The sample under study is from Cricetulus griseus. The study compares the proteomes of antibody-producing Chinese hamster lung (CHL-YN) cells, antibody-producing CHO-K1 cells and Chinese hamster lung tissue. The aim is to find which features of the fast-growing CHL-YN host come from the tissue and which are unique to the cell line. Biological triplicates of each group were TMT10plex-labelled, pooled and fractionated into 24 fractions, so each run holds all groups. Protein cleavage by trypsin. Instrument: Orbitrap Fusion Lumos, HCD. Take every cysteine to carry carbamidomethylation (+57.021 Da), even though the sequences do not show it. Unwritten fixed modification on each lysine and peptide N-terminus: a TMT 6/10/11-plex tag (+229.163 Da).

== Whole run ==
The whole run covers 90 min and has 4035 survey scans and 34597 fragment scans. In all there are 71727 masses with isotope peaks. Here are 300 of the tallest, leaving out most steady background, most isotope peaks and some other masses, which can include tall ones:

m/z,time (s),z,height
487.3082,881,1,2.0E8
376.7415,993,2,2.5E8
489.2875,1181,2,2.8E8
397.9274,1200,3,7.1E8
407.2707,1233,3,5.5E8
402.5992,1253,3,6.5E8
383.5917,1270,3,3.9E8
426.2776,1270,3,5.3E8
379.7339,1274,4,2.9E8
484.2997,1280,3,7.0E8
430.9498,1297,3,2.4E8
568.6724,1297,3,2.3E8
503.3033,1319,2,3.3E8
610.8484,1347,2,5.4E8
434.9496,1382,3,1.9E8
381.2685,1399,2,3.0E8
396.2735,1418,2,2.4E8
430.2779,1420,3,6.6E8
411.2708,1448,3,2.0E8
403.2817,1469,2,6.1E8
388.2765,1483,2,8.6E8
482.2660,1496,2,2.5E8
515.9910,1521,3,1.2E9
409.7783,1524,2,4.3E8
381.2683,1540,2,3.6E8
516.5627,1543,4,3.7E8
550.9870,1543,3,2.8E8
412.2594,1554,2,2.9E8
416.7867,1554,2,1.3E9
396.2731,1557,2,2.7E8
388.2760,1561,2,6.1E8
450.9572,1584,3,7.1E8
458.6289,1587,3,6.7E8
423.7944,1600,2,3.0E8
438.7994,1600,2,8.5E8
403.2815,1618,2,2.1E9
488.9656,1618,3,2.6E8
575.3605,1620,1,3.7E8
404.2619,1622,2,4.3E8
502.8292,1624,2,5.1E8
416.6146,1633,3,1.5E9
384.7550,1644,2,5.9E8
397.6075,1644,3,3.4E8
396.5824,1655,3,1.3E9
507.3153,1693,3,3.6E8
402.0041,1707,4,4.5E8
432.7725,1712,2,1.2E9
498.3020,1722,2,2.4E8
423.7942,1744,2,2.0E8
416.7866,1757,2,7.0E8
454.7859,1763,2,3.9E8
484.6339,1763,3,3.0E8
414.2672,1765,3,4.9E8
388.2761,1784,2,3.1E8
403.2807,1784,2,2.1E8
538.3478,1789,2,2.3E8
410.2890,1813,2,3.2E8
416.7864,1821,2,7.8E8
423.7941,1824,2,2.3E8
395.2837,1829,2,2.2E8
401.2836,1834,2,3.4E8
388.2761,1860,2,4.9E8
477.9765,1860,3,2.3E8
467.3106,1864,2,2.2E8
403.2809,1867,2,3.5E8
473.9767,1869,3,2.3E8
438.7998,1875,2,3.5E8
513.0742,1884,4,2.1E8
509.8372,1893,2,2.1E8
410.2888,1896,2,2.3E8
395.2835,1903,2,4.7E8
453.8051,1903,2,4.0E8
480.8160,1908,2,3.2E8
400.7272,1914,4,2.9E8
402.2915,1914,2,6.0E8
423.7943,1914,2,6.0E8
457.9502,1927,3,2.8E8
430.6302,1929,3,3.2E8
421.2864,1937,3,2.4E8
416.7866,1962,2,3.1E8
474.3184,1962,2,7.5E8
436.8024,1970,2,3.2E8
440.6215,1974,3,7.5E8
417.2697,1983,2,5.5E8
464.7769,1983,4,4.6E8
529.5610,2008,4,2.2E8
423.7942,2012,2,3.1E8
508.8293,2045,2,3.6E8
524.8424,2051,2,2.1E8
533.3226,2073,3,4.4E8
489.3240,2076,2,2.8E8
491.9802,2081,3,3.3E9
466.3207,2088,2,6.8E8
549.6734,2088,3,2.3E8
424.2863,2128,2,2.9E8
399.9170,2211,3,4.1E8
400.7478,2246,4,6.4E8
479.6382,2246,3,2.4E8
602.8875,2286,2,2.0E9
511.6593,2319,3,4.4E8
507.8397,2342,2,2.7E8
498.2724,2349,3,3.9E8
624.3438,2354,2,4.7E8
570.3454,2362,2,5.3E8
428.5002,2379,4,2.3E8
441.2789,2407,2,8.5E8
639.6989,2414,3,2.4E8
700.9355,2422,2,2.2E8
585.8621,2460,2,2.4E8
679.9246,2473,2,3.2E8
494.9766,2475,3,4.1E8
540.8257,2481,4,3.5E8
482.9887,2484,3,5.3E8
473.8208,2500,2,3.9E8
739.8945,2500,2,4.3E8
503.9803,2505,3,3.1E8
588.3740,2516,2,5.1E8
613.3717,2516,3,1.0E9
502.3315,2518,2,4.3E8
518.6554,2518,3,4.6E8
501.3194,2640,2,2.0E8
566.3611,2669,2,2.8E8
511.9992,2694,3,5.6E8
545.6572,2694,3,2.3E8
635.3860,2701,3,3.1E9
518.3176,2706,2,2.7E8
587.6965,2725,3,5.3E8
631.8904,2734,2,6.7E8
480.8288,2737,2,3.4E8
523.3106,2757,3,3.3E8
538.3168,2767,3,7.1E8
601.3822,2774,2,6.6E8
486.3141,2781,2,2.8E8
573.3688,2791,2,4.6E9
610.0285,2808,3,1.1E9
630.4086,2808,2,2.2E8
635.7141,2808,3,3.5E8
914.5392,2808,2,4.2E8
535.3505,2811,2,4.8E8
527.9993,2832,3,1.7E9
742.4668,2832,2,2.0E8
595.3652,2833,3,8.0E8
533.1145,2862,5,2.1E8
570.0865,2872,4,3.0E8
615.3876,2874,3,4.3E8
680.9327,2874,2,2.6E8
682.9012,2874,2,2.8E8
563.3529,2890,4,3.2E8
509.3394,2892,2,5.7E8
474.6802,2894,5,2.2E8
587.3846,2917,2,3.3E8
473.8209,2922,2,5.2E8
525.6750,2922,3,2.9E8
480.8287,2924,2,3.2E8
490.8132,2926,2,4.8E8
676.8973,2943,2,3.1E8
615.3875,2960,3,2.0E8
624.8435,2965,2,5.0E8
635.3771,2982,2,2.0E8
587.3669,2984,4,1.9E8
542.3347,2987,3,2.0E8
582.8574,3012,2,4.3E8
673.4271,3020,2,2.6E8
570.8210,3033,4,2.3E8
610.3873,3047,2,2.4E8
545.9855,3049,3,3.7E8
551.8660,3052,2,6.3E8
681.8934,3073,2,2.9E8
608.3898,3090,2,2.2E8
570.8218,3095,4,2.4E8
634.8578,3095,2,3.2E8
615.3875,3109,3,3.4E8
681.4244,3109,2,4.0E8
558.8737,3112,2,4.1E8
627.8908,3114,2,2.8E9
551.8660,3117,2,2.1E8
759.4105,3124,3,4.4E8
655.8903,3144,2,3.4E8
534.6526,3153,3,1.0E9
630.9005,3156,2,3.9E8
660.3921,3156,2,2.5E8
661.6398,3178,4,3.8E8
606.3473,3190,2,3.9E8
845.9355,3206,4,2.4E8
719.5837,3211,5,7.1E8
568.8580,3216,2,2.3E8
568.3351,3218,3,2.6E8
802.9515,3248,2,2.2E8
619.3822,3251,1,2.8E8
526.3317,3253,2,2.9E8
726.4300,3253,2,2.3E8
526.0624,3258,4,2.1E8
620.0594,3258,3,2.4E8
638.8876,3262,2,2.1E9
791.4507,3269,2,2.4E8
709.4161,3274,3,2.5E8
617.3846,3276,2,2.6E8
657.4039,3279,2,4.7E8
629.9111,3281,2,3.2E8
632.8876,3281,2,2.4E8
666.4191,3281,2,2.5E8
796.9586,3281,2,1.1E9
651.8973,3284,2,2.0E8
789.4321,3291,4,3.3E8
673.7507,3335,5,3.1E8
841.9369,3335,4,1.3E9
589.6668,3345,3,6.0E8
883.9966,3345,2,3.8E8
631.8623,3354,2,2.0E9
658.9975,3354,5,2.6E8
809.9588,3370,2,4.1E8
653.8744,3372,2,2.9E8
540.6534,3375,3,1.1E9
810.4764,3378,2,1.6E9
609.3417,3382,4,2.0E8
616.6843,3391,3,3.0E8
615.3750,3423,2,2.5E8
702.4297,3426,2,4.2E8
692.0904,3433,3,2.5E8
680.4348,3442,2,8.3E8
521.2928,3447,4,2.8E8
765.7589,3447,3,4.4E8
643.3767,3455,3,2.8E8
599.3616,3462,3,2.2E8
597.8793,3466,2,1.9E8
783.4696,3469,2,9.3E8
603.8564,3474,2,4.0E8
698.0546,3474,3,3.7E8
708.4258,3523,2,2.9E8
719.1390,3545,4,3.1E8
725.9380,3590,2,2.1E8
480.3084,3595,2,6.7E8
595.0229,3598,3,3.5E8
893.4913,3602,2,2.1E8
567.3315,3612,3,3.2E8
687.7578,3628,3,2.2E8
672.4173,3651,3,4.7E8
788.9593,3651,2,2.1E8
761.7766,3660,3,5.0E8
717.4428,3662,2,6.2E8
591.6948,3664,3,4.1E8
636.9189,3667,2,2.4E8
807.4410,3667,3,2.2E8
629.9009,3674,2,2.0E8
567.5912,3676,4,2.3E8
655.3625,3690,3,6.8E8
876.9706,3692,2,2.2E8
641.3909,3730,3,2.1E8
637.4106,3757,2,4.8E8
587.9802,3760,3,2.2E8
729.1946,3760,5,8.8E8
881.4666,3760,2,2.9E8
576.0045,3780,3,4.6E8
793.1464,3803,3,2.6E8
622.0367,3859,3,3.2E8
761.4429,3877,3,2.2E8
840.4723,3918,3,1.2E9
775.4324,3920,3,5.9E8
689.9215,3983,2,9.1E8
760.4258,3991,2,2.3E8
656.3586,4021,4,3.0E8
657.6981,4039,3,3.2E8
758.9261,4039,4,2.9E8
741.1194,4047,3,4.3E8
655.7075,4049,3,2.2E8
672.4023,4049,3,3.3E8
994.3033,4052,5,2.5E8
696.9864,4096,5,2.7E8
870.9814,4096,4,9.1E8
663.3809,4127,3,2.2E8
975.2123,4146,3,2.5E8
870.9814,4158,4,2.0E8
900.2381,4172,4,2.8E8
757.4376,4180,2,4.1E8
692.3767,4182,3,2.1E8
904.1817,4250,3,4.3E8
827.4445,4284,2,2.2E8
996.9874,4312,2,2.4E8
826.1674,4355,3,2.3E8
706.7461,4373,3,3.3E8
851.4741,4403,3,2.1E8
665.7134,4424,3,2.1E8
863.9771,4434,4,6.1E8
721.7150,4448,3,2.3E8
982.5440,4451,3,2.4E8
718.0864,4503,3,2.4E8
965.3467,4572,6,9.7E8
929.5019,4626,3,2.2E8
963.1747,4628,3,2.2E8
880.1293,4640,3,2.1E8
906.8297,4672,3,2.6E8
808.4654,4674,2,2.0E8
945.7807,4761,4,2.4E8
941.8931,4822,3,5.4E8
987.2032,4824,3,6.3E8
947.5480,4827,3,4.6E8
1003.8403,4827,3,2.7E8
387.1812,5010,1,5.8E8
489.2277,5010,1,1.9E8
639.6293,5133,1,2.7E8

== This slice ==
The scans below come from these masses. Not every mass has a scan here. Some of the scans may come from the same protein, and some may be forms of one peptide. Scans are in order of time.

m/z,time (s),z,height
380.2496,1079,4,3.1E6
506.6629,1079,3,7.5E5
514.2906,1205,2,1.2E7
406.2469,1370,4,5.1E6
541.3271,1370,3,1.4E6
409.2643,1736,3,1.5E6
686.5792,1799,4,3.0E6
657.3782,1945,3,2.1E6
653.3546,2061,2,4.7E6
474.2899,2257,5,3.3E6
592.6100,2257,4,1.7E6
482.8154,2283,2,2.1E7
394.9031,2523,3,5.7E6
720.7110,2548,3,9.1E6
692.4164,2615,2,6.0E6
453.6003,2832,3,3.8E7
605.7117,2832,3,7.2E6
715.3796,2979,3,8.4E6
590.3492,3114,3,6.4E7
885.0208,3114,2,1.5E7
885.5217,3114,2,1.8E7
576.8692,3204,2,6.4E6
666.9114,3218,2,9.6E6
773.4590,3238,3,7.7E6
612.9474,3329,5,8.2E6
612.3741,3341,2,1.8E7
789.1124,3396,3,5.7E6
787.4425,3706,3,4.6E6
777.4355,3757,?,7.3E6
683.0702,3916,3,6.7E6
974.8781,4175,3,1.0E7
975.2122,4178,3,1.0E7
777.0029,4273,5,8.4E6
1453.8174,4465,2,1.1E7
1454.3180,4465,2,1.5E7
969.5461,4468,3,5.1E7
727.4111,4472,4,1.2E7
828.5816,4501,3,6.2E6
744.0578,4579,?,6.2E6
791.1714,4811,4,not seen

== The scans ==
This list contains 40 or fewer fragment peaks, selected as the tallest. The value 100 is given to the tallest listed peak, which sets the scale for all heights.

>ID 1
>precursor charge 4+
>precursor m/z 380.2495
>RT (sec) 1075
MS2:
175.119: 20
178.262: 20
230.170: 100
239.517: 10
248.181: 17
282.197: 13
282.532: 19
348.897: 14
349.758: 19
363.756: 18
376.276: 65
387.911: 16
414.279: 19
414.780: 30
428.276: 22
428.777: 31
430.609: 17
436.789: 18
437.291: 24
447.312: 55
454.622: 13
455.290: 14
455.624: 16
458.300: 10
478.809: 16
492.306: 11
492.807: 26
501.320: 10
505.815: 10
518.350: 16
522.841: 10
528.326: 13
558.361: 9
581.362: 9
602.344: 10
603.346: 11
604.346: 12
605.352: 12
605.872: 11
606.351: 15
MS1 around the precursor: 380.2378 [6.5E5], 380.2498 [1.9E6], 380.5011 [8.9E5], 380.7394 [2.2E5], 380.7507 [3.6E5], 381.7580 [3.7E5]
Peptide call: RKEQAAK [0.98]
Fragment matches: 230.17: cleaved tag | 363.76: b(2)-NH3^2 | 376.28: y(1) | 428.28: b(3)-NH3^2 | 436.79: b(3)^2 | 447.31: y(2) | 492.31: b(4)-NH3^2 | 501.32: y(3)-NH3 | 518.35: y(3)

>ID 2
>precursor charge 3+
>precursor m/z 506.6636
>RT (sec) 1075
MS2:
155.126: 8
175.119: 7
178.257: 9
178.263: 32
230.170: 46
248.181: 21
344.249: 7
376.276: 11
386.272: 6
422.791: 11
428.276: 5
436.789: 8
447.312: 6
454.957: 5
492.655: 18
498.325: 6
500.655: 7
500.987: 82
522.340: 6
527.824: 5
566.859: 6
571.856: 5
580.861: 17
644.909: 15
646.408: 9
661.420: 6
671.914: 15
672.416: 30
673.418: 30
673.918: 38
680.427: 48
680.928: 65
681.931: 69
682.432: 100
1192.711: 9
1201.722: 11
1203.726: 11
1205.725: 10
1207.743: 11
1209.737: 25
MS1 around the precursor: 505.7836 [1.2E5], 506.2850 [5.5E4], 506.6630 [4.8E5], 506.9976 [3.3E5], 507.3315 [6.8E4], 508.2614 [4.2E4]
Same neutral mass as scan 1, at another charge and at about the same time. Shared peaks include that scan's b(3)^2, y(1) and y(2).
Peptide call: RKEQAAK [0.95]
Fragment matches: 230.17: cleaved tag | 376.28: y(1) | 386.27: b(1) | 428.28: b(3)-NH3^2 | 436.79: b(3)^2 | 447.31: y(2) | 500.66: precursor-H2O^3 | 500.99: precursor-NH3^3 | 527.82: b(5)-NH3^2 | 566.86: y(6)^2 | 571.86: b(6)^2 | 646.41: y(4)

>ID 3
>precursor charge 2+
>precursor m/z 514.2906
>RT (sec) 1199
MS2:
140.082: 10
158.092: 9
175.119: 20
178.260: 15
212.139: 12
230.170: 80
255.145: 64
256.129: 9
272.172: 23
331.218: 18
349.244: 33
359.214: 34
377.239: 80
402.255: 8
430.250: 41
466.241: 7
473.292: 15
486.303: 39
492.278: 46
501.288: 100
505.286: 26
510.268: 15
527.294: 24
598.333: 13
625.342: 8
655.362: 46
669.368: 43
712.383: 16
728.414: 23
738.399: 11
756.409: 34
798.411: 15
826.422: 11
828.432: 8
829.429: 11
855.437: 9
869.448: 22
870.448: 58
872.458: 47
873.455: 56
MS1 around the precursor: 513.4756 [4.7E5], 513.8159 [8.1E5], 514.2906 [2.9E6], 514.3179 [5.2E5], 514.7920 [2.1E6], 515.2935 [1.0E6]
Peptide call: EAAPGTPR [0.99]
Fragment matches: 158.09: y(1)-NH3 | 175.12: y(1) | 230.17: cleaved tag | 255.15: y(2)-NH3 | 256.13: internal PGT | 272.17: y(2) | 331.22: a(1) | 359.21: b(1) | 402.26: a(2) | 430.25: b(2) | 473.29: a(3) | 501.29: b(3) | 505.29: precursor-H2O^2 | 510.27: y(5)-NH3 | 527.29: y(5) | 655.36: b(5) | 669.37: y(7) | 728.41: a(6) | 738.40: b(6)-H2O | 756.41: b(6)

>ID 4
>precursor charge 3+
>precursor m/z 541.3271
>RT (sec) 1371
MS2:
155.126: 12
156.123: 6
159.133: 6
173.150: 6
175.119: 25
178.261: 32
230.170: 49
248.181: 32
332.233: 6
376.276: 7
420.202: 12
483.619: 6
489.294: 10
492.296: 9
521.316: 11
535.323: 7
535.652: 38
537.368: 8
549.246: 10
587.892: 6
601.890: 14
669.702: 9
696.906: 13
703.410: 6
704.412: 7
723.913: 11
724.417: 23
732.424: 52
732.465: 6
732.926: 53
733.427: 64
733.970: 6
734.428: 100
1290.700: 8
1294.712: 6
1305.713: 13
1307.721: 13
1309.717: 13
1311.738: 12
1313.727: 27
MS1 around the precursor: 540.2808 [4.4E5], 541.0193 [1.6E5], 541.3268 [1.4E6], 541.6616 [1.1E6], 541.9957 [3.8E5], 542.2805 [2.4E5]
Peptide call: KKEEMNR [0.95]
Fragment matches: 175.12: y(1) | 230.17: cleaved tag | 420.20: y(3) | 535.32: precursor-H2O^3 | 535.65: precursor-NH3^3 | 537.37: b(3)^2 | 549.25: y(4) | 601.89: b(4)^2

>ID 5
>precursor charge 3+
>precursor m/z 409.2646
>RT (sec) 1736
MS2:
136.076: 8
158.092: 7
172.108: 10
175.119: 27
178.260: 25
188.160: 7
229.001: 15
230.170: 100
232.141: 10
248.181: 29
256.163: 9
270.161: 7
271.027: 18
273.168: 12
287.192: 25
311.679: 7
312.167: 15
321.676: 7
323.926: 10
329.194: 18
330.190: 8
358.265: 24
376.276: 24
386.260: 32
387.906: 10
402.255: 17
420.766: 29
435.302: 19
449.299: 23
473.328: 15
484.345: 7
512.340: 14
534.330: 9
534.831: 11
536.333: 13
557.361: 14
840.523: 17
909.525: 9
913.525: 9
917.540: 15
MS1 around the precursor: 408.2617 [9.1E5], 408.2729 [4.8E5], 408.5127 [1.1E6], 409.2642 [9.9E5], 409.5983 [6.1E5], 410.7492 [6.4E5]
Peptide call: GVPGKPGR [0.99]
Fragment matches: 158.09: y(1)-NH3 | 175.12: y(1) | 230.17: cleaved tag | 232.14: y(2) | 287.19: b(1) | 312.17: y(3)-NH3 | 329.19: y(3) | 358.27: a(2) | 386.26: b(2) | 420.77: y(6)^2 | 449.30: b(5)^2 | 512.34: internal PGK | 840.52: y(6)

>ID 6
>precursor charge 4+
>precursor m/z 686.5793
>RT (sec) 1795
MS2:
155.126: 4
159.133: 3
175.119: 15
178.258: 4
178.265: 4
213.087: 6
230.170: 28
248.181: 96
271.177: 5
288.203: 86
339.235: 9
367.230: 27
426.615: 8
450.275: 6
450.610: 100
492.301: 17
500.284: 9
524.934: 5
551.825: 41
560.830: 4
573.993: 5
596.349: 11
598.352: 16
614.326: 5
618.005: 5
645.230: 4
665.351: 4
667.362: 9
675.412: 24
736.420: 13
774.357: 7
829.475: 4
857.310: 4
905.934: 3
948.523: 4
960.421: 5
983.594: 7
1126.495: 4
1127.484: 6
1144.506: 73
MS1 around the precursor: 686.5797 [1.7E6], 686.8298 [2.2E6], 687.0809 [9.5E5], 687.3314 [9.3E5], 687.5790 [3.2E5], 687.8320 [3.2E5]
Peptide call: no reliable match

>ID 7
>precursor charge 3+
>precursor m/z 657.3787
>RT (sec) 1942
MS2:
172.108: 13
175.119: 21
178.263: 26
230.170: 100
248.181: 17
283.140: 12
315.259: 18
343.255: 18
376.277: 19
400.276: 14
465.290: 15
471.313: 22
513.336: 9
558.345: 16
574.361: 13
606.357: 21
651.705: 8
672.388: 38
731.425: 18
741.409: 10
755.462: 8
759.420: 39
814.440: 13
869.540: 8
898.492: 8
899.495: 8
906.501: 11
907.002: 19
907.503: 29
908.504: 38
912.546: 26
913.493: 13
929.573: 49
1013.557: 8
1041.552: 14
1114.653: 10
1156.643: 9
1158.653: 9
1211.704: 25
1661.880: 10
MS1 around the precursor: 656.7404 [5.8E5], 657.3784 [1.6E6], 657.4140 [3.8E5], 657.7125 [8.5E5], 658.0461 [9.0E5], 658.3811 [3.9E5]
Peptide call: LGASNSPGQPNSVKR [0.99]
Fragment matches: 175.12: y(1) | 230.17: cleaved tag | 283.14: internal PGQ | 315.26: a(1) | 343.26: b(1) | 400.28: b(2) | 465.29: y(6)^2 | 471.31: b(3) | 558.35: b(4) | 606.36: y(9)^2 | 651.71: precursor-NH3^3 | 672.39: b(5) | 731.43: a(6) | 741.41: b(6)-H2O | 755.46: internal PNSVK | 759.42: b(6) | 814.44: y(14)^2 | 912.55: y(6)-NH3 | 913.49: b(8) | 929.57: y(6) | 1013.56: a(9) | 1041.55: b(9) | 1114.65: y(8) | 1211.70: y(9)

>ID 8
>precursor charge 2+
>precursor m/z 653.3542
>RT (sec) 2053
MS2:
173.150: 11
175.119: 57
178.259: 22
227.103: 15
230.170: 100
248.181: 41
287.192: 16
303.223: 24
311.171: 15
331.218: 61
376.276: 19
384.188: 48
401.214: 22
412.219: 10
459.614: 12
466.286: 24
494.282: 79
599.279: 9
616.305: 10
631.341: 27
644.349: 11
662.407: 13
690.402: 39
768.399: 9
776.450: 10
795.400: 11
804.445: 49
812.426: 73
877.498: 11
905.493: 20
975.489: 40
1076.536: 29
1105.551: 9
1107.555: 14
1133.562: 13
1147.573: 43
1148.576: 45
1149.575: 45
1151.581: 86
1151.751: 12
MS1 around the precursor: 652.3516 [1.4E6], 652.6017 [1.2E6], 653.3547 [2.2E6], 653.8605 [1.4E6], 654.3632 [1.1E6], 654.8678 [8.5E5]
Peptide call: TYPVNTPER [0.99]
Fragment matches: 175.12: y(1) | 227.10: internal PE | 230.17: cleaved tag | 303.22: a(1) | 311.17: internal PVN | 331.22: b(1) | 384.19: y(3)-NH3 | 401.21: y(3) | 412.22: internal PVNT | 466.29: a(2) | 494.28: b(2) | 599.28: y(5)-NH3 | 616.31: y(5) | 644.35: precursor-H2O^2 | 662.41: a(4) | 690.40: b(4) | 776.45: a(5) | 795.40: y(7)-NH3 | 804.45: b(5) | 812.43: y(7) | 877.50: a(6) | 905.49: b(6) | 975.49: y(8)

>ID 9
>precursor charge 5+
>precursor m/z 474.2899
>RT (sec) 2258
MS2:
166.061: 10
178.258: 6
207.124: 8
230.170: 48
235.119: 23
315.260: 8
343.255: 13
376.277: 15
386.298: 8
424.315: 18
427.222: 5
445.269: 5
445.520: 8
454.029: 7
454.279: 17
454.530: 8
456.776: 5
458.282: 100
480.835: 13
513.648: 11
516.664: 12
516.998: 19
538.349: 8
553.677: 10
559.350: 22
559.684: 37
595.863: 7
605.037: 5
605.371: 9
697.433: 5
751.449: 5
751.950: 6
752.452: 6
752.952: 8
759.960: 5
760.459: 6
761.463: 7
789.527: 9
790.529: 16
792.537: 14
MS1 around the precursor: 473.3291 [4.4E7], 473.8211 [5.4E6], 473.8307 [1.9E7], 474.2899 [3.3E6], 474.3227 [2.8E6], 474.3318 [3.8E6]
Peptide call: LDPHQKDDINKK [0.99]
Fragment matches: 230.17: cleaved tag | 315.26: a(1) | 343.26: b(1) | 376.28: y(1) | 458.28: b(2) | 480.84: y(4)^2 | 516.66: y(7)^3 | 517.00: y(7)^3 isotope | 538.35: y(5)^2 | 559.35: y(8)^3 | 559.68: y(8)^3 isotope | 595.86: y(6)^2 | 605.04: y(9)^3 | 605.37: y(9)^3 isotope

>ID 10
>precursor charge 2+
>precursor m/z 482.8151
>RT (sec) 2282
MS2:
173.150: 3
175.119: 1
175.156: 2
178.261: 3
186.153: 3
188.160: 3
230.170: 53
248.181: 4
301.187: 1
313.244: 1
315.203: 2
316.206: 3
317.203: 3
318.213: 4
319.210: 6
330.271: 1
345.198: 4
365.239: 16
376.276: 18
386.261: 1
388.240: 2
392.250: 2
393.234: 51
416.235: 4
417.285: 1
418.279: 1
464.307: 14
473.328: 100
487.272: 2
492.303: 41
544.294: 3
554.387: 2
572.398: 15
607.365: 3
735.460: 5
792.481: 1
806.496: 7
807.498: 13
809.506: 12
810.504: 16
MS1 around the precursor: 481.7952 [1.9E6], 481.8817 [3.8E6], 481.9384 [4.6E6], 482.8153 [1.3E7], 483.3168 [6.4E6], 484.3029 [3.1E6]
Peptide call: unassigned

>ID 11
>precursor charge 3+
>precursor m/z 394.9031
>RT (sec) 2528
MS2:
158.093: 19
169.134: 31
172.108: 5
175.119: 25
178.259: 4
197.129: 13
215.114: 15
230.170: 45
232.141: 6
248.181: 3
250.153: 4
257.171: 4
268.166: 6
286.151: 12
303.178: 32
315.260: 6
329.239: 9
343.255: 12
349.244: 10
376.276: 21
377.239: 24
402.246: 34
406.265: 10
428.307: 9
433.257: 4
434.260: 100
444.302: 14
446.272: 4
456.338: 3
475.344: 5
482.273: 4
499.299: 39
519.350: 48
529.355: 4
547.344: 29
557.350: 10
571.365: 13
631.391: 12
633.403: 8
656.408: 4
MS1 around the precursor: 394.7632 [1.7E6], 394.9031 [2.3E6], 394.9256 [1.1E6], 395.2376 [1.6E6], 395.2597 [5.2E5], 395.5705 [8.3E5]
Peptide call: FGIHPVAGR [0.99]
Fragment matches: 158.09: y(1)-NH3 | 169.13: internal PV-CO | 175.12: y(1) | 197.13: internal PV | 215.11: y(2)-NH3 | 230.17: cleaved tag | 232.14: y(2) | 250.15: y(5)^2 | 268.17: internal PVA | 286.15: y(3)-NH3 | 303.18: y(3) | 349.24: a(1) | 377.24: b(1) | 402.25: y(4) | 406.27: a(2) | 434.26: b(2) | 482.27: y(5)-NH3 | 499.30: y(5) | 519.35: a(3) | 547.34: b(3)

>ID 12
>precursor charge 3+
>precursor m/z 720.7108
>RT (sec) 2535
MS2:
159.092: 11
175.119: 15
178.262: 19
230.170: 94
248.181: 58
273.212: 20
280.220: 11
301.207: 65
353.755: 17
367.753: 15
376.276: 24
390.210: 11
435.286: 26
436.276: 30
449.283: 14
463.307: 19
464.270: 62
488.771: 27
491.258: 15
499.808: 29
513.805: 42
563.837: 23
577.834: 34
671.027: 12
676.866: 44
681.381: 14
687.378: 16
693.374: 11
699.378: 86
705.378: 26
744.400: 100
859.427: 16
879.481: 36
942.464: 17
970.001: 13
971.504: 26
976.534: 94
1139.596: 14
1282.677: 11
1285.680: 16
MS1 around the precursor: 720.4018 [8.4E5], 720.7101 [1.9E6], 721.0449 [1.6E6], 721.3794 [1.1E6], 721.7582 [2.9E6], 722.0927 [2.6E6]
Peptide call: KFYEQM[Oxidation]N[Deamidated]GPVTAGSR [0.99]
Fragment matches: 175.12: y(1) | 230.17: cleaved tag | 367.75: b(2)^2 | 390.21: y(4) | 449.28: b(3)^2 | 491.26: y(5) | 513.81: b(4)^2 | 577.83: b(5)^2 | 687.38: y(7) | 699.38: precursor-CH4SO^3 | 744.40: y(8) | 859.43: y(9) | 942.46: y(10)-CH4SO

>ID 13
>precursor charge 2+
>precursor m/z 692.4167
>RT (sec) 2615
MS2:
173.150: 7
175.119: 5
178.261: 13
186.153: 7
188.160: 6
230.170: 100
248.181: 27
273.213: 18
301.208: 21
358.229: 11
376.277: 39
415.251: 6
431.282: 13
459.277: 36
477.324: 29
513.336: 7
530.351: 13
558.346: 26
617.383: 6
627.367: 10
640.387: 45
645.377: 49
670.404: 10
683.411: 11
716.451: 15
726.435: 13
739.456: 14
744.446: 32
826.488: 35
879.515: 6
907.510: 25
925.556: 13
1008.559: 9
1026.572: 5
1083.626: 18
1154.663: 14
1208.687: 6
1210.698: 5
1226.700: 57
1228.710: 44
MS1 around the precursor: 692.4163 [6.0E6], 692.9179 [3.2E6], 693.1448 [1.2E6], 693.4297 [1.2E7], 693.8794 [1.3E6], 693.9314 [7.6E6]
Peptide call: AGTVSVYTK [0.99]
Fragment matches: 230.17: cleaved tag | 273.21: a(1) | 301.21: b(1) | 358.23: b(2) | 376.28: y(1) | 431.28: a(3) | 459.28: b(3) | 477.32: y(2) | 530.35: a(4) | 558.35: b(4) | 617.38: a(5) | 627.37: b(5)-H2O | 640.39: y(3) | 645.38: b(5) | 683.41: precursor-H2O^2 | 716.45: a(6) | 726.44: b(6)-H2O | 739.46: y(4) | 744.45: b(6) | 826.49: y(5) | 879.52: a(7) | 907.51: b(7) | 925.56: y(6) | 1008.56: b(8) | 1083.63: y(8)

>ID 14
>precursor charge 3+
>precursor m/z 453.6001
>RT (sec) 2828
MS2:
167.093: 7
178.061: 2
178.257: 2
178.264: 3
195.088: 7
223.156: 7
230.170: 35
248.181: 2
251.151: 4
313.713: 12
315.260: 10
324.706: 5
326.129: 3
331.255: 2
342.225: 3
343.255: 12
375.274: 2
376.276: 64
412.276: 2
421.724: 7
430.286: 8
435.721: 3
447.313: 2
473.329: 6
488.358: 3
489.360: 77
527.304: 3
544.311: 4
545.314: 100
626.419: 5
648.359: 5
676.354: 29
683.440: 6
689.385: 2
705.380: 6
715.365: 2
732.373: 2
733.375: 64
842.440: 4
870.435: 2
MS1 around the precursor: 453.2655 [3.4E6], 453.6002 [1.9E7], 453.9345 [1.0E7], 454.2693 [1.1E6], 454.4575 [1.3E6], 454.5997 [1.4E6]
Peptide call: ISDMGHLK [0.99]
Fragment matches: 167.09: internal GH-CO | 195.09: internal GH | 223.16: internal HL-CO | 230.17: cleaved tag | 251.15: internal HL | 313.71: y(3)^2 | 315.26: a(1) | 326.13: internal MGH | 342.23: y(4)^2 | 343.26: b(1) | 376.28: y(1) | 412.28: b(2)-H2O | 430.29: b(2) | 435.72: b(6)^2 | 489.36: y(2) | 527.30: b(3)-H2O | 545.31: b(3) | 626.42: y(3) | 648.36: a(4) | 676.35: b(4) | 683.44: y(4) | 705.38: a(5) | 715.37: b(5)-H2O | 733.38: b(5) | 842.44: a(6) | 870.44: b(6)

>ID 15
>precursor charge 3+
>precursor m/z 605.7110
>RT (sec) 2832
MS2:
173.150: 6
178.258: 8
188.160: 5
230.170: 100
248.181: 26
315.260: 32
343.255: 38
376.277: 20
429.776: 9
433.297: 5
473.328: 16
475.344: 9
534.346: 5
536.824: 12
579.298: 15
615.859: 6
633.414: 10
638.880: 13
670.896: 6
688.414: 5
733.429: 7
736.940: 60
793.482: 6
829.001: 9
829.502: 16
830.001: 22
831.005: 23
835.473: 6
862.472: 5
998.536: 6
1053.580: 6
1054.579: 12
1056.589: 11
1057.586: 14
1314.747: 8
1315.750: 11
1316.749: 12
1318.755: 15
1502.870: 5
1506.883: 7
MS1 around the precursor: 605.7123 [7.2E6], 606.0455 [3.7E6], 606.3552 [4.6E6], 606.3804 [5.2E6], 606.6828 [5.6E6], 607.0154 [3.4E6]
Peptide call: LPVGKEEEVK [0.99]
Fragment matches: 230.17: cleaved tag | 315.26: a(1) | 343.26: b(1) | 376.28: y(1) | 475.34: y(2) | 638.88: y(7)^2 | 670.90: b(8)^2 | 688.41: y(8)^2 | 733.43: y(4) | 736.94: y(9)^2 | 862.47: y(5)

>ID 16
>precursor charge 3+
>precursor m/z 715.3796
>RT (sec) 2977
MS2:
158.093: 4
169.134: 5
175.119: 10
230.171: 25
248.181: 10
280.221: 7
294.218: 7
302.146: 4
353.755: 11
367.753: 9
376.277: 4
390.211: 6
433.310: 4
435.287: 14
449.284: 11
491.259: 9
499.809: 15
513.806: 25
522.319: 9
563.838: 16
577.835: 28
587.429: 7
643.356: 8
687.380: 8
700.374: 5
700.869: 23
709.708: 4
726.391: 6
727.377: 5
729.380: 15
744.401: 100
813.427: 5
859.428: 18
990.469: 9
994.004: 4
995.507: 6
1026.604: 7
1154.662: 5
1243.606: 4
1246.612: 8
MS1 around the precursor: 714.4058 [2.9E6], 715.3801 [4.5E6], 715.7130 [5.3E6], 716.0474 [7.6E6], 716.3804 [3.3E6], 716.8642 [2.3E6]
Compared with scan 12, this peptide measures about 15.99 Da lighter. Recurring here: scan 12's b(4)^2, b(5)^2, y(1), y(4), y(5), y(7), y(8) and y(9).
Peptide call: KFYEQMN[Deamidated]GPVTAGSR [0.99]
Fragment matches: 158.09: y(1)-NH3 | 175.12: y(1) | 230.17: cleaved tag | 294.22: b(1)^2 | 302.15: y(3)-NH3 | 367.75: b(2)^2 | 390.21: y(4) | 449.28: b(3)^2 | 491.26: y(5) | 513.81: b(4)^2 | 577.84: b(5)^2 | 587.43: b(1) | 643.36: b(6)^2 | 687.38: y(7) | 700.87: b(7)^2 | 709.71: precursor-NH3^3 | 726.39: y(8)-H2O | 727.38: y(8)-NH3 | 729.38: b(8)^2 | 744.40: y(8) | 859.43: y(9) | 990.47: y(10) | 1026.60: b(4) | 1154.66: b(5)

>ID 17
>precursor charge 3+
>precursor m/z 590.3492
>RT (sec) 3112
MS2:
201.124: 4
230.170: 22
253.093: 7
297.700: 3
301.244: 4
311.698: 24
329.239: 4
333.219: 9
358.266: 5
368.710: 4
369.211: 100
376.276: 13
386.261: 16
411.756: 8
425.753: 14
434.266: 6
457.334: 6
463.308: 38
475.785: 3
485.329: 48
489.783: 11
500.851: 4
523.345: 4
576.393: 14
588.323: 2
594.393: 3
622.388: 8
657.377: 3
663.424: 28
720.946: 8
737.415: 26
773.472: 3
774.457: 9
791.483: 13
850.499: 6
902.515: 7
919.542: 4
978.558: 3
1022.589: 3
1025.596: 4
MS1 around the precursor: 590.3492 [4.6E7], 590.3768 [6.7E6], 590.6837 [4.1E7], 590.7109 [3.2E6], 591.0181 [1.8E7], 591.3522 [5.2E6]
Peptide call: GVVHDLQQSISK [0.99]
Fragment matches: 201.12: internal SI | 230.17: cleaved tag | 253.09: internal HD | 311.70: b(4)^2 | 358.27: a(2) | 369.21: b(5)^2 | 376.28: y(1) | 386.26: b(2) | 425.75: b(6)^2 | 457.33: a(3) | 463.31: y(2) | 485.33: b(3) | 489.78: b(7)^2 | 576.39: y(3) | 588.32: b(9)-H2O^2 | 594.39: a(4) | 622.39: b(4) | 663.42: y(4) | 737.42: b(5) | 773.47: y(5)-H2O | 774.46: y(5)-NH3 | 791.48: y(5) | 850.50: b(6) | 902.52: y(6)-NH3 | 919.54: y(6) | 978.56: b(7)

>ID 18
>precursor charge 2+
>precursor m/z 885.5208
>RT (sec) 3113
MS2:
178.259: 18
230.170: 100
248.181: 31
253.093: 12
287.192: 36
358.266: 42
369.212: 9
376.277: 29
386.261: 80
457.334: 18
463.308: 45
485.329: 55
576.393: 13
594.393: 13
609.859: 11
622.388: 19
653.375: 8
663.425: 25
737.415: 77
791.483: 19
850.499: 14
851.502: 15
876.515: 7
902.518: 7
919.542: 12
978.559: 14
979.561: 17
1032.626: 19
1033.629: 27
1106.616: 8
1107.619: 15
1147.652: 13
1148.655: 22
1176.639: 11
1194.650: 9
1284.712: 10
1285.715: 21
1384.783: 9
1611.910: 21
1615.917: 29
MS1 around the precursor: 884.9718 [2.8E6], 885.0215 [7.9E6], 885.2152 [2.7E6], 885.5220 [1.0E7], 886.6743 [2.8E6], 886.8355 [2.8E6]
Peptide call: GVVHDLQQSISK with an M+1 precursor [0.99]
Fragment matches: 230.17: cleaved tag | 253.09: internal HD | 287.19: b(1) | 358.27: a(2) | 376.28: y(1) | 386.26: b(2) | 457.33: a(3) | 463.31: y(2) | 485.33: b(3) | 576.39: y(3) | 594.39: a(4) | 622.39: b(4) | 663.43: y(4) | 737.42: b(5) | 791.48: y(5) | 850.50: b(6) | 851.50: b(6) isotope | 876.52: precursor-NH3^2 | 902.52: y(6)-NH3 | 919.54: y(6) | 978.56: b(7) | 979.56: b(7) isotope | 1032.63: y(7) | 1033.63: y(7) isotope | 1106.62: b(8) | 1107.62: b(8) isotope | 1147.65: y(8) | 1148.66: y(8) isotope | 1284.71: y(9) | 1285.72: y(9) isotope

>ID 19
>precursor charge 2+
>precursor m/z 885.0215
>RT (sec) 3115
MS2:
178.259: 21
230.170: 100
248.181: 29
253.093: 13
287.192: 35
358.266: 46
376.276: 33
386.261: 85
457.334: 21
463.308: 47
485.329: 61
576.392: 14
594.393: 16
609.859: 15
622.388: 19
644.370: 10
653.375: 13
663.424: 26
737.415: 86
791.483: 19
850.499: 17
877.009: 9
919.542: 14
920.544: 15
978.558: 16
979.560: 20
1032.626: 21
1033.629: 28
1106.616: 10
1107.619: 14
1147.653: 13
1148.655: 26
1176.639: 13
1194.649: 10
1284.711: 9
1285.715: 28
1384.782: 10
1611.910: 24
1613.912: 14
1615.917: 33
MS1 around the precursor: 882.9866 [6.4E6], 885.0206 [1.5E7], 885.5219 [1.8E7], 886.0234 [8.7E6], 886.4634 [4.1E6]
The same neutral mass as scan 17, at another charge and at about the same time. Recurring here: scan 17's b(6), b(7), y(1), y(2), y(3), y(4), y(5) and y(6).
Peptide call: GVVHDLQQSISK [0.99]
Fragment matches: 230.17: cleaved tag | 253.09: internal HD | 287.19: b(1) | 358.27: a(2) | 376.28: y(1) | 386.26: b(2) | 457.33: a(3) | 463.31: y(2) | 485.33: b(3) | 576.39: y(3) | 594.39: a(4) | 622.39: b(4) | 663.42: y(4) | 737.42: b(5) | 791.48: y(5) | 850.50: b(6) | 919.54: y(6) | 920.54: y(6) isotope | 978.56: b(7) | 1032.63: y(7) | 1106.62: b(8) | 1147.65: y(8) | 1284.71: y(9)

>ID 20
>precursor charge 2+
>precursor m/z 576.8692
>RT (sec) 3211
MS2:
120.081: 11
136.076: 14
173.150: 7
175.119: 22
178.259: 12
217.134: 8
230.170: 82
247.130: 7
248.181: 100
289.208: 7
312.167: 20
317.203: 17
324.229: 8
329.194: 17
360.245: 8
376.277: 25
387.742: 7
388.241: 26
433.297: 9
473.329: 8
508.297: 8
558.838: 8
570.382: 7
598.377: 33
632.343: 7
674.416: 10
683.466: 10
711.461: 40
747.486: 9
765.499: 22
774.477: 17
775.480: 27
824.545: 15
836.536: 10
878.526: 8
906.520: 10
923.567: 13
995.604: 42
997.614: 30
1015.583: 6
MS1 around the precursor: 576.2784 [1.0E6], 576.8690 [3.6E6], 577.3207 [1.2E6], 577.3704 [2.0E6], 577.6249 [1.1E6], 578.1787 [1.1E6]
Peptide call: SAPLLLPGR [0.99]
Fragment matches: 175.12: y(1) | 230.17: cleaved tag | 289.21: a(1) | 312.17: y(3)-NH3 | 317.20: b(1) | 324.23: internal PLL | 329.19: y(3) | 360.25: a(2) | 388.24: b(2) | 570.38: a(4) | 598.38: b(4) | 683.47: a(5) | 711.46: b(5) | 765.50: y(7) | 824.55: b(6) | 836.54: y(8)

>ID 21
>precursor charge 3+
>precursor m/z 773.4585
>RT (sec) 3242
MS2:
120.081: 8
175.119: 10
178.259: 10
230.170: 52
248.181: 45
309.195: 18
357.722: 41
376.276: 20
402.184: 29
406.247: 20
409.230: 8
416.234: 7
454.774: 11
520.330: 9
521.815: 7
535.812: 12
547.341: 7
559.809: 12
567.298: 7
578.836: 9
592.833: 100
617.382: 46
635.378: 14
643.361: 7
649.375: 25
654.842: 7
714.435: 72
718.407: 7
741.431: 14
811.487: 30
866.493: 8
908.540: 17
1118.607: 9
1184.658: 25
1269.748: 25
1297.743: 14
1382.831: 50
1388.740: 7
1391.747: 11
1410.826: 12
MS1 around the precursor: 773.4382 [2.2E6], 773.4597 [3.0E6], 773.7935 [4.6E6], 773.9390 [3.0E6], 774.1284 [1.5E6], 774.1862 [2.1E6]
Peptide call: TRPASTGGLNLLPPPPGSK [0.99]
Fragment matches: 230.17: cleaved tag | 309.20: y(4)^2 | 357.72: y(5)^2 | 376.28: y(1) | 406.25: y(6)^2 | 454.77: y(7)^2 | 520.33: y(3) | 535.81: b(9)^2 | 592.83: b(10)^2 | 617.38: y(4) | 649.38: b(11)^2 | 714.44: y(5) | 811.49: y(6) | 908.54: y(7) | 1184.66: b(10) | 1269.75: a(11) | 1297.74: b(11) | 1382.83: a(12) | 1410.83: b(12)

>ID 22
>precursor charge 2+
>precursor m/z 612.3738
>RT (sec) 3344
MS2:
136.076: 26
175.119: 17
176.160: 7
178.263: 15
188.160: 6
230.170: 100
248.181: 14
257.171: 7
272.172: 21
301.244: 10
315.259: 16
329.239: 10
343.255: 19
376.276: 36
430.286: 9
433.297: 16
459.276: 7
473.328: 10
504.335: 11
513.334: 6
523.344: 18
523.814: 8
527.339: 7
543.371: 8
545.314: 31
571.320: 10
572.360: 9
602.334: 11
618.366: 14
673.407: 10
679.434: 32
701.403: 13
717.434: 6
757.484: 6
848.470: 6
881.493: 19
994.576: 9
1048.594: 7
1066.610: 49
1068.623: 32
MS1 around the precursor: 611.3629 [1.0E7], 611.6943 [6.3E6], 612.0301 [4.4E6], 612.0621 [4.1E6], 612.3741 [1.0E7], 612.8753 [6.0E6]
Peptide call: LSDGVFK [0.99]
Fragment matches: 230.17: cleaved tag | 315.26: a(1) | 343.26: b(1) | 376.28: y(1) | 430.29: b(2) | 523.34: y(2) | 545.31: b(3) | 602.33: b(4) | 673.41: a(5) | 679.43: y(4) | 701.40: b(5) | 848.47: b(6) | 881.49: y(6)

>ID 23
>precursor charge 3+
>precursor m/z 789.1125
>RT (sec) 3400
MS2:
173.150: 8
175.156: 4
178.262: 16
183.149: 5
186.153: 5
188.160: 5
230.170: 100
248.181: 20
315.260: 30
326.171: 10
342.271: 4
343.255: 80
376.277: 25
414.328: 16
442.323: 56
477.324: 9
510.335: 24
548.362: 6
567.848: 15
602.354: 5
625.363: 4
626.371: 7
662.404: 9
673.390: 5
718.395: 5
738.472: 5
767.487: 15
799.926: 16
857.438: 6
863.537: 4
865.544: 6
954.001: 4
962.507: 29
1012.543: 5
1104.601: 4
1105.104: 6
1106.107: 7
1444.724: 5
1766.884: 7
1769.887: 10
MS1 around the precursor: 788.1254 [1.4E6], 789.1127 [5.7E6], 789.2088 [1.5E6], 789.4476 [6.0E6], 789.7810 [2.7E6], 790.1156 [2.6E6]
Peptide call: LVPLDYGEDDKNATK [0.99]
Fragment matches: 230.17: cleaved tag | 315.26: a(1) | 326.17: internal PLD | 343.26: b(1) | 376.28: y(1) | 414.33: a(2) | 442.32: b(2) | 477.32: y(2) | 510.34: y(5)^2 | 548.36: y(3) | 567.85: y(6)^2 | 625.36: y(7)^2 | 662.40: y(4) | 718.40: y(9)^2 | 767.49: b(5) | 799.93: y(10)^2 | 857.44: y(11)^2 | 954.00: y(13)-NH3^2 | 962.51: y(13)^2

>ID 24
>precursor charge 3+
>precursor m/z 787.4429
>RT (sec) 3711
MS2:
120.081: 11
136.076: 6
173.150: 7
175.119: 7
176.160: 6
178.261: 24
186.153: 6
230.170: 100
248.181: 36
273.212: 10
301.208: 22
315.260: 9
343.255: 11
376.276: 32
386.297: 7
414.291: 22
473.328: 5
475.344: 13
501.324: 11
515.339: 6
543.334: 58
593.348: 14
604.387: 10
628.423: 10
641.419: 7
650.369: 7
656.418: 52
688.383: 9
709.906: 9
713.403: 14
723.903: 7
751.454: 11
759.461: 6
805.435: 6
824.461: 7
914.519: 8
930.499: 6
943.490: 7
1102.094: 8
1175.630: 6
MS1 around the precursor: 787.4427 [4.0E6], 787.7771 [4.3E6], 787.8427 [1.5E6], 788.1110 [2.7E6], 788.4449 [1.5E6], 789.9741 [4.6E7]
Peptide call: AISPDKDNFYFEVK [0.99]
Fragment matches: 120.08: imm. F | 136.08: imm. Y | 230.17: cleaved tag | 273.21: a(1) | 301.21: b(1) | 376.28: y(1) | 386.30: a(2) | 414.29: b(2) | 473.33: a(3) | 475.34: y(2) | 501.32: b(3) | 593.35: b(7)^2 | 604.39: y(3) | 650.37: b(8)^2 | 713.40: b(5) | 723.90: b(9)^2 | 751.45: y(4) | 805.44: b(10)^2 | 824.46: y(9)^2 | 914.52: y(5) | 930.50: y(11)^2 | 943.49: b(12)^2 | 1175.63: y(7)

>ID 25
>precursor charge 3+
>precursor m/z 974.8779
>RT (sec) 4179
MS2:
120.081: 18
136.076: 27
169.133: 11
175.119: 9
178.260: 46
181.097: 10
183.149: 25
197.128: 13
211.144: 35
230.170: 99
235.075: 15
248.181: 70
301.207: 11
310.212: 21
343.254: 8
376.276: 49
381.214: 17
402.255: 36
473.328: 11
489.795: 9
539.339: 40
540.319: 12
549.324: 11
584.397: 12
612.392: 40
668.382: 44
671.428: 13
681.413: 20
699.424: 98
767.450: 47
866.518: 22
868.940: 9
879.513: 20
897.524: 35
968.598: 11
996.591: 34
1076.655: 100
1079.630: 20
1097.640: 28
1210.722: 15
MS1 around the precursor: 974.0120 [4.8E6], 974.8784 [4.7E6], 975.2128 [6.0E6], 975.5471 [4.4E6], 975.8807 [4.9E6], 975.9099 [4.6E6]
Peptide call: ATPLSPTVTLSM[Oxidation]STDVPLVVEYK [0.99]
Fragment matches: 136.08: imm. Y | 169.13: internal VP-CO | 183.15: internal PL-CO | 197.13: internal VP | 211.14: internal PL | 230.17: cleaved tag | 235.08: internal SM[Oxidation] | 301.21: b(1) | 310.21: internal VPL | 376.28: y(1) | 402.26: b(2) | 539.34: y(2) | 584.40: a(4) | 612.39: b(4) | 668.38: y(3) | 671.43: a(5) | 681.41: b(5)-H2O | 699.42: b(5) | 767.45: y(4) | 866.52: y(5) | 879.51: b(7)-H2O | 897.52: b(7) | 968.60: a(8) | 996.59: b(8) | 1076.66: y(7) | 1079.63: b(9)-H2O | 1097.64: b(9) | 1210.72: b(10)

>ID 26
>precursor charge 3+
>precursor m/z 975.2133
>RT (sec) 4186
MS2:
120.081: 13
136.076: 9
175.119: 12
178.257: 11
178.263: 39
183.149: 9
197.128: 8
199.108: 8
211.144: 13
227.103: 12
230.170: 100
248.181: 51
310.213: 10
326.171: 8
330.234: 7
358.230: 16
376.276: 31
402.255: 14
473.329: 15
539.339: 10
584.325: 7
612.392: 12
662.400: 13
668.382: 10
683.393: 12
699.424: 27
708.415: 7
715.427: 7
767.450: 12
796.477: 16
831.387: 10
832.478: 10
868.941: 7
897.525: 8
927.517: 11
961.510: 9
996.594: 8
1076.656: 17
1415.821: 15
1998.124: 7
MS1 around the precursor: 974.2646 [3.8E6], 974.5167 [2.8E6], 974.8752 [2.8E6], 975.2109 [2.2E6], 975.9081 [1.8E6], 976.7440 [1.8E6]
Peptide call: ATPLSPTVTLSM[Oxidation]STDVPLVVEYK with an M+1 precursor [0.99]
Fragment matches: 136.08: imm. Y | 230.17: cleaved tag | 310.21: internal VPL | 376.28: y(1) | 402.26: b(2) | 539.34: y(2) | 612.39: b(4) | 668.38: y(3) | 699.42: b(5) | 767.45: y(4) | 796.48: b(6) | 897.53: b(7) | 996.59: b(8) | 1076.66: y(7)

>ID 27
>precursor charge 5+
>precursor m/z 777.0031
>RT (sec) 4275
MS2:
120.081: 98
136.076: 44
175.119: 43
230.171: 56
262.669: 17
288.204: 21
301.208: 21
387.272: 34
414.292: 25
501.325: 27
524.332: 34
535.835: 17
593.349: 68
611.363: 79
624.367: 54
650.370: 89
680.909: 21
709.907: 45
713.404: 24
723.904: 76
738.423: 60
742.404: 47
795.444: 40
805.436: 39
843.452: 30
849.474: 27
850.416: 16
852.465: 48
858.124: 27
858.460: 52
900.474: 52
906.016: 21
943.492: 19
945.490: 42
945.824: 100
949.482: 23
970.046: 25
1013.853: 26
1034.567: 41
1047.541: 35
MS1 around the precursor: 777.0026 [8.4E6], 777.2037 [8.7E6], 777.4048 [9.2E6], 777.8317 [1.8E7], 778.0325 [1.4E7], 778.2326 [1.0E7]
Relative to scan 24, this peptide measures about 1520.67 Da heavier. Shared peaks include scan 24's b(2), b(3), b(5), b(7)^2, b(8)^2, b(9)^2, b(10)^2 and b(12)^2.
Peptide call: AISPDKDNFYFEVKDDFDFGTMSHVIR [0.99]
Fragment matches: 120.08: imm. F | 136.08: imm. Y | 175.12: y(1) | 230.17: cleaved tag | 262.67: y(4)^2 | 288.20: y(2) | 301.21: b(1) | 387.27: y(3) | 414.29: b(2) | 501.33: b(3) | 524.33: y(4) | 535.84: b(6)^2 | 593.35: b(7)^2 | 611.36: y(5) | 650.37: b(8)^2 | 713.40: b(5) | 723.90: b(9)^2 | 742.40: y(6) | 805.44: b(10)^2 | 843.45: y(7) | 858.12: b(16)^3 | 858.46: b(16)^3 isotope | 900.47: y(8) | 943.49: b(12)^2 | 945.49: b(18)^3 | 945.82: b(18)^3 isotope | 1047.54: y(9)

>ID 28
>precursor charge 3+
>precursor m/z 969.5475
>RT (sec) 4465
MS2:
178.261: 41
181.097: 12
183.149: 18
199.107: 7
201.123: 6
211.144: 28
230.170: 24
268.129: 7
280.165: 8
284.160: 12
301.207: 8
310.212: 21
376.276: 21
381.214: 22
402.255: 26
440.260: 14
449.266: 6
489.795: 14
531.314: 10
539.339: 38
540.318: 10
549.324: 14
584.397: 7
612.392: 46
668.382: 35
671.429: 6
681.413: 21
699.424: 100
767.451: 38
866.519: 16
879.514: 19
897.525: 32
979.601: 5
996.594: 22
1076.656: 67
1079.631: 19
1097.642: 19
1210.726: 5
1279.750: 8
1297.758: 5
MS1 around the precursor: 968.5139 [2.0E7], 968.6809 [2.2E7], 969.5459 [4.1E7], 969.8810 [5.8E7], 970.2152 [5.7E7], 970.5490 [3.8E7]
Against scan 25, this peptide measures about 15.99 Da lighter. Shared peaks include that scan's b(9), b(10), y(1), y(2), y(3), y(4), y(5) and y(7).
Peptide call: ATPLSPTVTLSMSTDVPLVVEYK [0.99]
Fragment matches: 181.10: internal TP-H2O | 183.15: internal PL-CO | 199.11: internal TP | 201.12: internal LS | 211.14: internal PL | 230.17: cleaved tag | 301.21: b(1) | 310.21: internal VPL | 376.28: y(1) | 402.26: b(2) | 539.34: y(2) | 584.40: a(4) | 612.39: b(4) | 668.38: y(3) | 671.43: a(5) | 681.41: b(5)-H2O | 699.42: b(5) | 767.45: y(4) | 866.52: y(5) | 879.51: b(7)-H2O | 897.53: b(7) | 979.60: y(6) | 996.59: b(8) | 1076.66: y(7) | 1079.63: b(9)-H2O | 1097.64: b(9) | 1210.73: b(10) | 1279.75: b(11)-H2O | 1297.76: b(11)

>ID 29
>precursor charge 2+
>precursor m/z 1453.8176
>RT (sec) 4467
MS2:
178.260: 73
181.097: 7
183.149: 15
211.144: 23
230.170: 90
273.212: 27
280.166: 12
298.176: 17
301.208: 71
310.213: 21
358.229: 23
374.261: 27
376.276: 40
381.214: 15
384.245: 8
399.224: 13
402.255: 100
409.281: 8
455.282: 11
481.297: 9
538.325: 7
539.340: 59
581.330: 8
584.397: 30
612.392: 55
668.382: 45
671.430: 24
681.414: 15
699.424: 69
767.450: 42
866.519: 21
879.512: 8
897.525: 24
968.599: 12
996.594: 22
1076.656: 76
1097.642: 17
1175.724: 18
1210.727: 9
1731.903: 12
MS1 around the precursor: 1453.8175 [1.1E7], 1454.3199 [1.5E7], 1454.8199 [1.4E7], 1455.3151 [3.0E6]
The same neutral mass as scan 28, in a different charge state and at about the same time. Recurring here: that scan's b(9), b(10), y(1), y(2), y(3), y(4), y(5) and y(7).
Peptide call: ATPLSPTVTLSMSTDVPLVVEYK [0.99]
Fragment matches: 183.15: internal PL-CO | 211.14: internal PL | 230.17: cleaved tag | 273.21: a(1) | 280.17: internal PLS-H2O | 298.18: internal PLS | 301.21: b(1) | 310.21: internal VPL | 374.26: a(2) | 376.28: y(1) | 384.25: b(2)-H2O | 399.22: internal TPLS | 402.26: b(2) | 409.28: internal VPLV | 481.30: b(3)-H2O | 538.33: internal PLVVE | 539.34: y(2) | 584.40: a(4) | 612.39: b(4) | 668.38: y(3) | 671.43: a(5) | 681.41: b(5)-H2O | 699.42: b(5) | 767.45: y(4) | 866.52: y(5) | 879.51: b(7)-H2O | 897.53: b(7) | 968.60: a(8) | 996.59: b(8) | 1076.66: y(7) | 1097.64: b(9) | 1175.72: y(8) | 1210.73: b(10) | 1731.90: b(15)

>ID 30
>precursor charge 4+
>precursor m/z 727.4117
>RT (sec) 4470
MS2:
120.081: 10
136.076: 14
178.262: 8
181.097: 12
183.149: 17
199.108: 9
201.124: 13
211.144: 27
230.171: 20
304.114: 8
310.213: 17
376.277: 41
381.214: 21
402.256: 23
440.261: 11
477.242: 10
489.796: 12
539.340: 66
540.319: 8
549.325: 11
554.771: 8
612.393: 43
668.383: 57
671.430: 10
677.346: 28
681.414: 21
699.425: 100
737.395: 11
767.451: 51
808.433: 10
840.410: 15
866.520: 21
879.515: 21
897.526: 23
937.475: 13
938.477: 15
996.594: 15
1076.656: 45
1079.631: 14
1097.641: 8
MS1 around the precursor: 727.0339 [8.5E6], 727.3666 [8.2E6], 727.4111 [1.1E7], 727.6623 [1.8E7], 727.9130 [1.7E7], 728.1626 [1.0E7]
Same neutral mass as scan 29, in a different charge state and at about the same time. The peaks in common include that scan's b(8), b(9), y(1), y(2), y(3), y(4), y(5) and y(7).
Peptide call: ATPLSPTVTLSMSTDVPLVVEYK [0.99]
Fragment matches: 136.08: imm. Y | 181.10: internal TP-H2O | 183.15: internal PL-CO | 199.11: internal TP | 201.12: internal LS | 211.14: internal PL | 230.17: cleaved tag | 304.11: internal STD | 310.21: internal VPL | 376.28: y(1) | 402.26: b(2) | 539.34: y(2) | 612.39: b(4) | 668.38: y(3) | 671.43: a(5) | 681.41: b(5)-H2O | 699.43: b(5) | 767.45: y(4) | 866.52: y(5) | 879.52: b(7)-H2O | 897.53: b(7) | 996.59: b(8) | 1076.66: y(7) | 1079.63: b(9)-H2O | 1097.64: b(9)
Probable co-eluting peptide: FAGGDYTTTVEAFISASGR (3+, m/z 727.03): 477.24: y(5) | 677.35: b(5) | 737.40: y(7) | 808.43: y(8) | 840.41: b(6) | 937.48: y(9)

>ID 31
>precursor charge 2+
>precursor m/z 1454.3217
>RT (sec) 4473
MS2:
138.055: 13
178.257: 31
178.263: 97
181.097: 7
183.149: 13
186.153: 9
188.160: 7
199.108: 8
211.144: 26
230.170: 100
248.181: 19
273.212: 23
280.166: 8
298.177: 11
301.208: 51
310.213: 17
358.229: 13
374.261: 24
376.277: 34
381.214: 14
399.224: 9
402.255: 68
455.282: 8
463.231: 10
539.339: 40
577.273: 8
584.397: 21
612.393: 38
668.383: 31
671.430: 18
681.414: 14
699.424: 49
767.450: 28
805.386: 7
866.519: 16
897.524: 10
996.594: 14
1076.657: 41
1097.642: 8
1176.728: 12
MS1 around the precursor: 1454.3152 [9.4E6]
Peptide call: ATPLSPTVTLSMSTDVPLVVEYK with an M+1 precursor [0.99]
Fragment matches: 181.10: internal TP-H2O | 183.15: internal PL-CO | 199.11: internal TP | 211.14: internal PL | 230.17: cleaved tag | 273.21: a(1) | 280.17: internal PLS-H2O | 298.18: internal PLS | 301.21: b(1) | 310.21: internal VPL | 374.26: a(2) | 376.28: y(1) | 399.22: internal TPLS | 402.26: b(2) | 539.34: y(2) | 584.40: a(4) | 612.39: b(4) | 668.38: y(3) | 671.43: a(5) | 681.41: b(5)-H2O | 699.42: b(5) | 767.45: y(4) | 866.52: y(5) | 897.52: b(7) | 996.59: b(8) | 1076.66: y(7) | 1097.64: b(9)

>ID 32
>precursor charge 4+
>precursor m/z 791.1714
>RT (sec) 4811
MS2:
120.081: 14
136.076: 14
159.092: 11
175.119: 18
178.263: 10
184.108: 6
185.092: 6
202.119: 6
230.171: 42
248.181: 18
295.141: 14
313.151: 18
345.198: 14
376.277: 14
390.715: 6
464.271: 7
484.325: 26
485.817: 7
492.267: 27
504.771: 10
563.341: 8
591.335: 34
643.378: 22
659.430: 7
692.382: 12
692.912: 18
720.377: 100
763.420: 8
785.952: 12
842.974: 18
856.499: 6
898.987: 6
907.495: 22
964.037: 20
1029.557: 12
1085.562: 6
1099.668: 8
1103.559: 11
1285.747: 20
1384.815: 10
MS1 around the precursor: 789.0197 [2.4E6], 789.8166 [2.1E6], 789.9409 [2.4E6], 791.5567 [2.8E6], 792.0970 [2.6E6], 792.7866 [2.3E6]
Peptide call: none found

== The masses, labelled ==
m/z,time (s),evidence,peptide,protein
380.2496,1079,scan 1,RKEQAAK,Dnajc2
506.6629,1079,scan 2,RKEQAAK,Dnajc2
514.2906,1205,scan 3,EAAPGTPR,Necap2
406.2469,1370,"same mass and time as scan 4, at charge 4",KKEEMNR,Dnajc2
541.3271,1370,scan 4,KKEEMNR,Dnajc2
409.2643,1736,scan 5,GVPGKPGR,Chac2
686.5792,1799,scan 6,unknown,-
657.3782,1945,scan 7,LGASNSPGQPNSVKR,RNA-binding protein 25 (G3HNF0)
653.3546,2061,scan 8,TYPVNTPER,Dnajc2
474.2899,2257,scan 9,LDPHQKDDINKK,Dnajc2
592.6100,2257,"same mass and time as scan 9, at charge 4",LDPHQKDDINKK,Dnajc2
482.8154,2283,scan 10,unknown,-
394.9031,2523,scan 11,FGIHPVAGR,"NAD(P) transhydrogenase, mitochondrial (A0A8C2MVI4)"
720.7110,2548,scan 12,KFYEQM[Oxidation]N[Deamidated]GPVTAGSR,Elongation factor 1-delta (A0A061IHT6)
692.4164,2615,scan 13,AGTVSVYTK,"NAD(P) transhydrogenase, mitochondrial (A0A8C2MVI4)"
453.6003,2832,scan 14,ISDMGHLK,PCNA
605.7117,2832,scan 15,LPVGKEEEVK,Chac2
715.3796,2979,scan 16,KFYEQMN[Deamidated]GPVTAGSR,Elongation factor 1-delta (A0A061IHT6)
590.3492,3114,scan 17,GVVHDLQQSISK,Elongation factor 1-delta (A0A061IHT6)
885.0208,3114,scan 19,GVVHDLQQSISK,Elongation factor 1-delta (A0A061IHT6)
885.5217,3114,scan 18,GVVHDLQQSISK with an M+1 precursor,Elongation factor 1-delta (A0A061IHT6)
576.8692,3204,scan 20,SAPLLLPGR,"NAD(P) transhydrogenase, mitochondrial (A0A8C2MVI4)"
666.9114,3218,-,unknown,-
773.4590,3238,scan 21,TRPASTGGLNLLPPPPGSK,Necap2
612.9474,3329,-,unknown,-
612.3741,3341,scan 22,LSDGVFK,Prelp
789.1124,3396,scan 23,LVPLDYGEDDKNATK,RNA-binding protein 25 (G3HNF0)
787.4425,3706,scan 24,AISPDKDNFYFEVK,"NAD(P) transhydrogenase, mitochondrial (A0A8C2MVI4)"
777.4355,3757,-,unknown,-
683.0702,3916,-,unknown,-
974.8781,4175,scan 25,ATPLSPTVTLSM[Oxidation]STDVPLVVEYK,PCNA
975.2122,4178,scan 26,ATPLSPTVTLSM[Oxidation]STDVPLVVEYK with an M+1 precursor,PCNA
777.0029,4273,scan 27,AISPDKDNFYFEVKDDFDFGTMSHVIR,"NAD(P) transhydrogenase, mitochondrial (A0A8C2MVI4)"
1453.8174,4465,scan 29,ATPLSPTVTLSMSTDVPLVVEYK,PCNA
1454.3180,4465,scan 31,ATPLSPTVTLSMSTDVPLVVEYK with an M+1 precursor,PCNA
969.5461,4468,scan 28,ATPLSPTVTLSMSTDVPLVVEYK,PCNA
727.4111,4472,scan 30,ATPLSPTVTLSMSTDVPLVVEYK,PCNA
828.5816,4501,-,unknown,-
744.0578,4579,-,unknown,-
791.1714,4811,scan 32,unknown,-

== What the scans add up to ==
- Scans 1, 2, 4, 8 and 9: 4 peptides of DnaJ homolog subfamily C member 2 (Dnajc2, A0A8C2LE85). These scans cover residues 259-265, 303-309, 509-520 and 568-576 of its 621 residues.
- Scans 3 and 21: 2 peptides of Adaptin ear-binding coat-associated protein 2 (Necap2, A0A8C2MHK8). These scans cover residues 169-195 of its 267 residues.
- Scans 5 and 15: 2 peptides of Gamma-glutamylcyclotransferase (Chac2, G3HFL4). These scans cover residues 41-48 and 67-76 of its 178 residues.
- Scans 7 and 23: 2 peptides of RNA-binding protein 25 (I79_012288, G3HNF0). These scans cover residues 749-763 and 789-803 of its 920 residues.
- Scans 11, 13, 20, 24 and 27: 5 peptides of NAD(P) transhydrogenase, mitochondrial (LOC100766566, A0A8C2MVI4). These scans cover residues 398-424, 463-471, 769-777 and 960-968 of its 1086 residues.
- Scans 12, 16, 17, 18 and 19: 2 peptides of Elongation factor 1-delta (H671_2g6374, A0A061IHT6). These scans cover residues 494-508 and 585-596 of its 770 residues.
- Scans 14, 25, 26, 28, 29, 30 and 31: 2 peptides of Proliferating cell nuclear antigen (PCNA, P57761). These scans cover residues 218-248 of its 261 residues.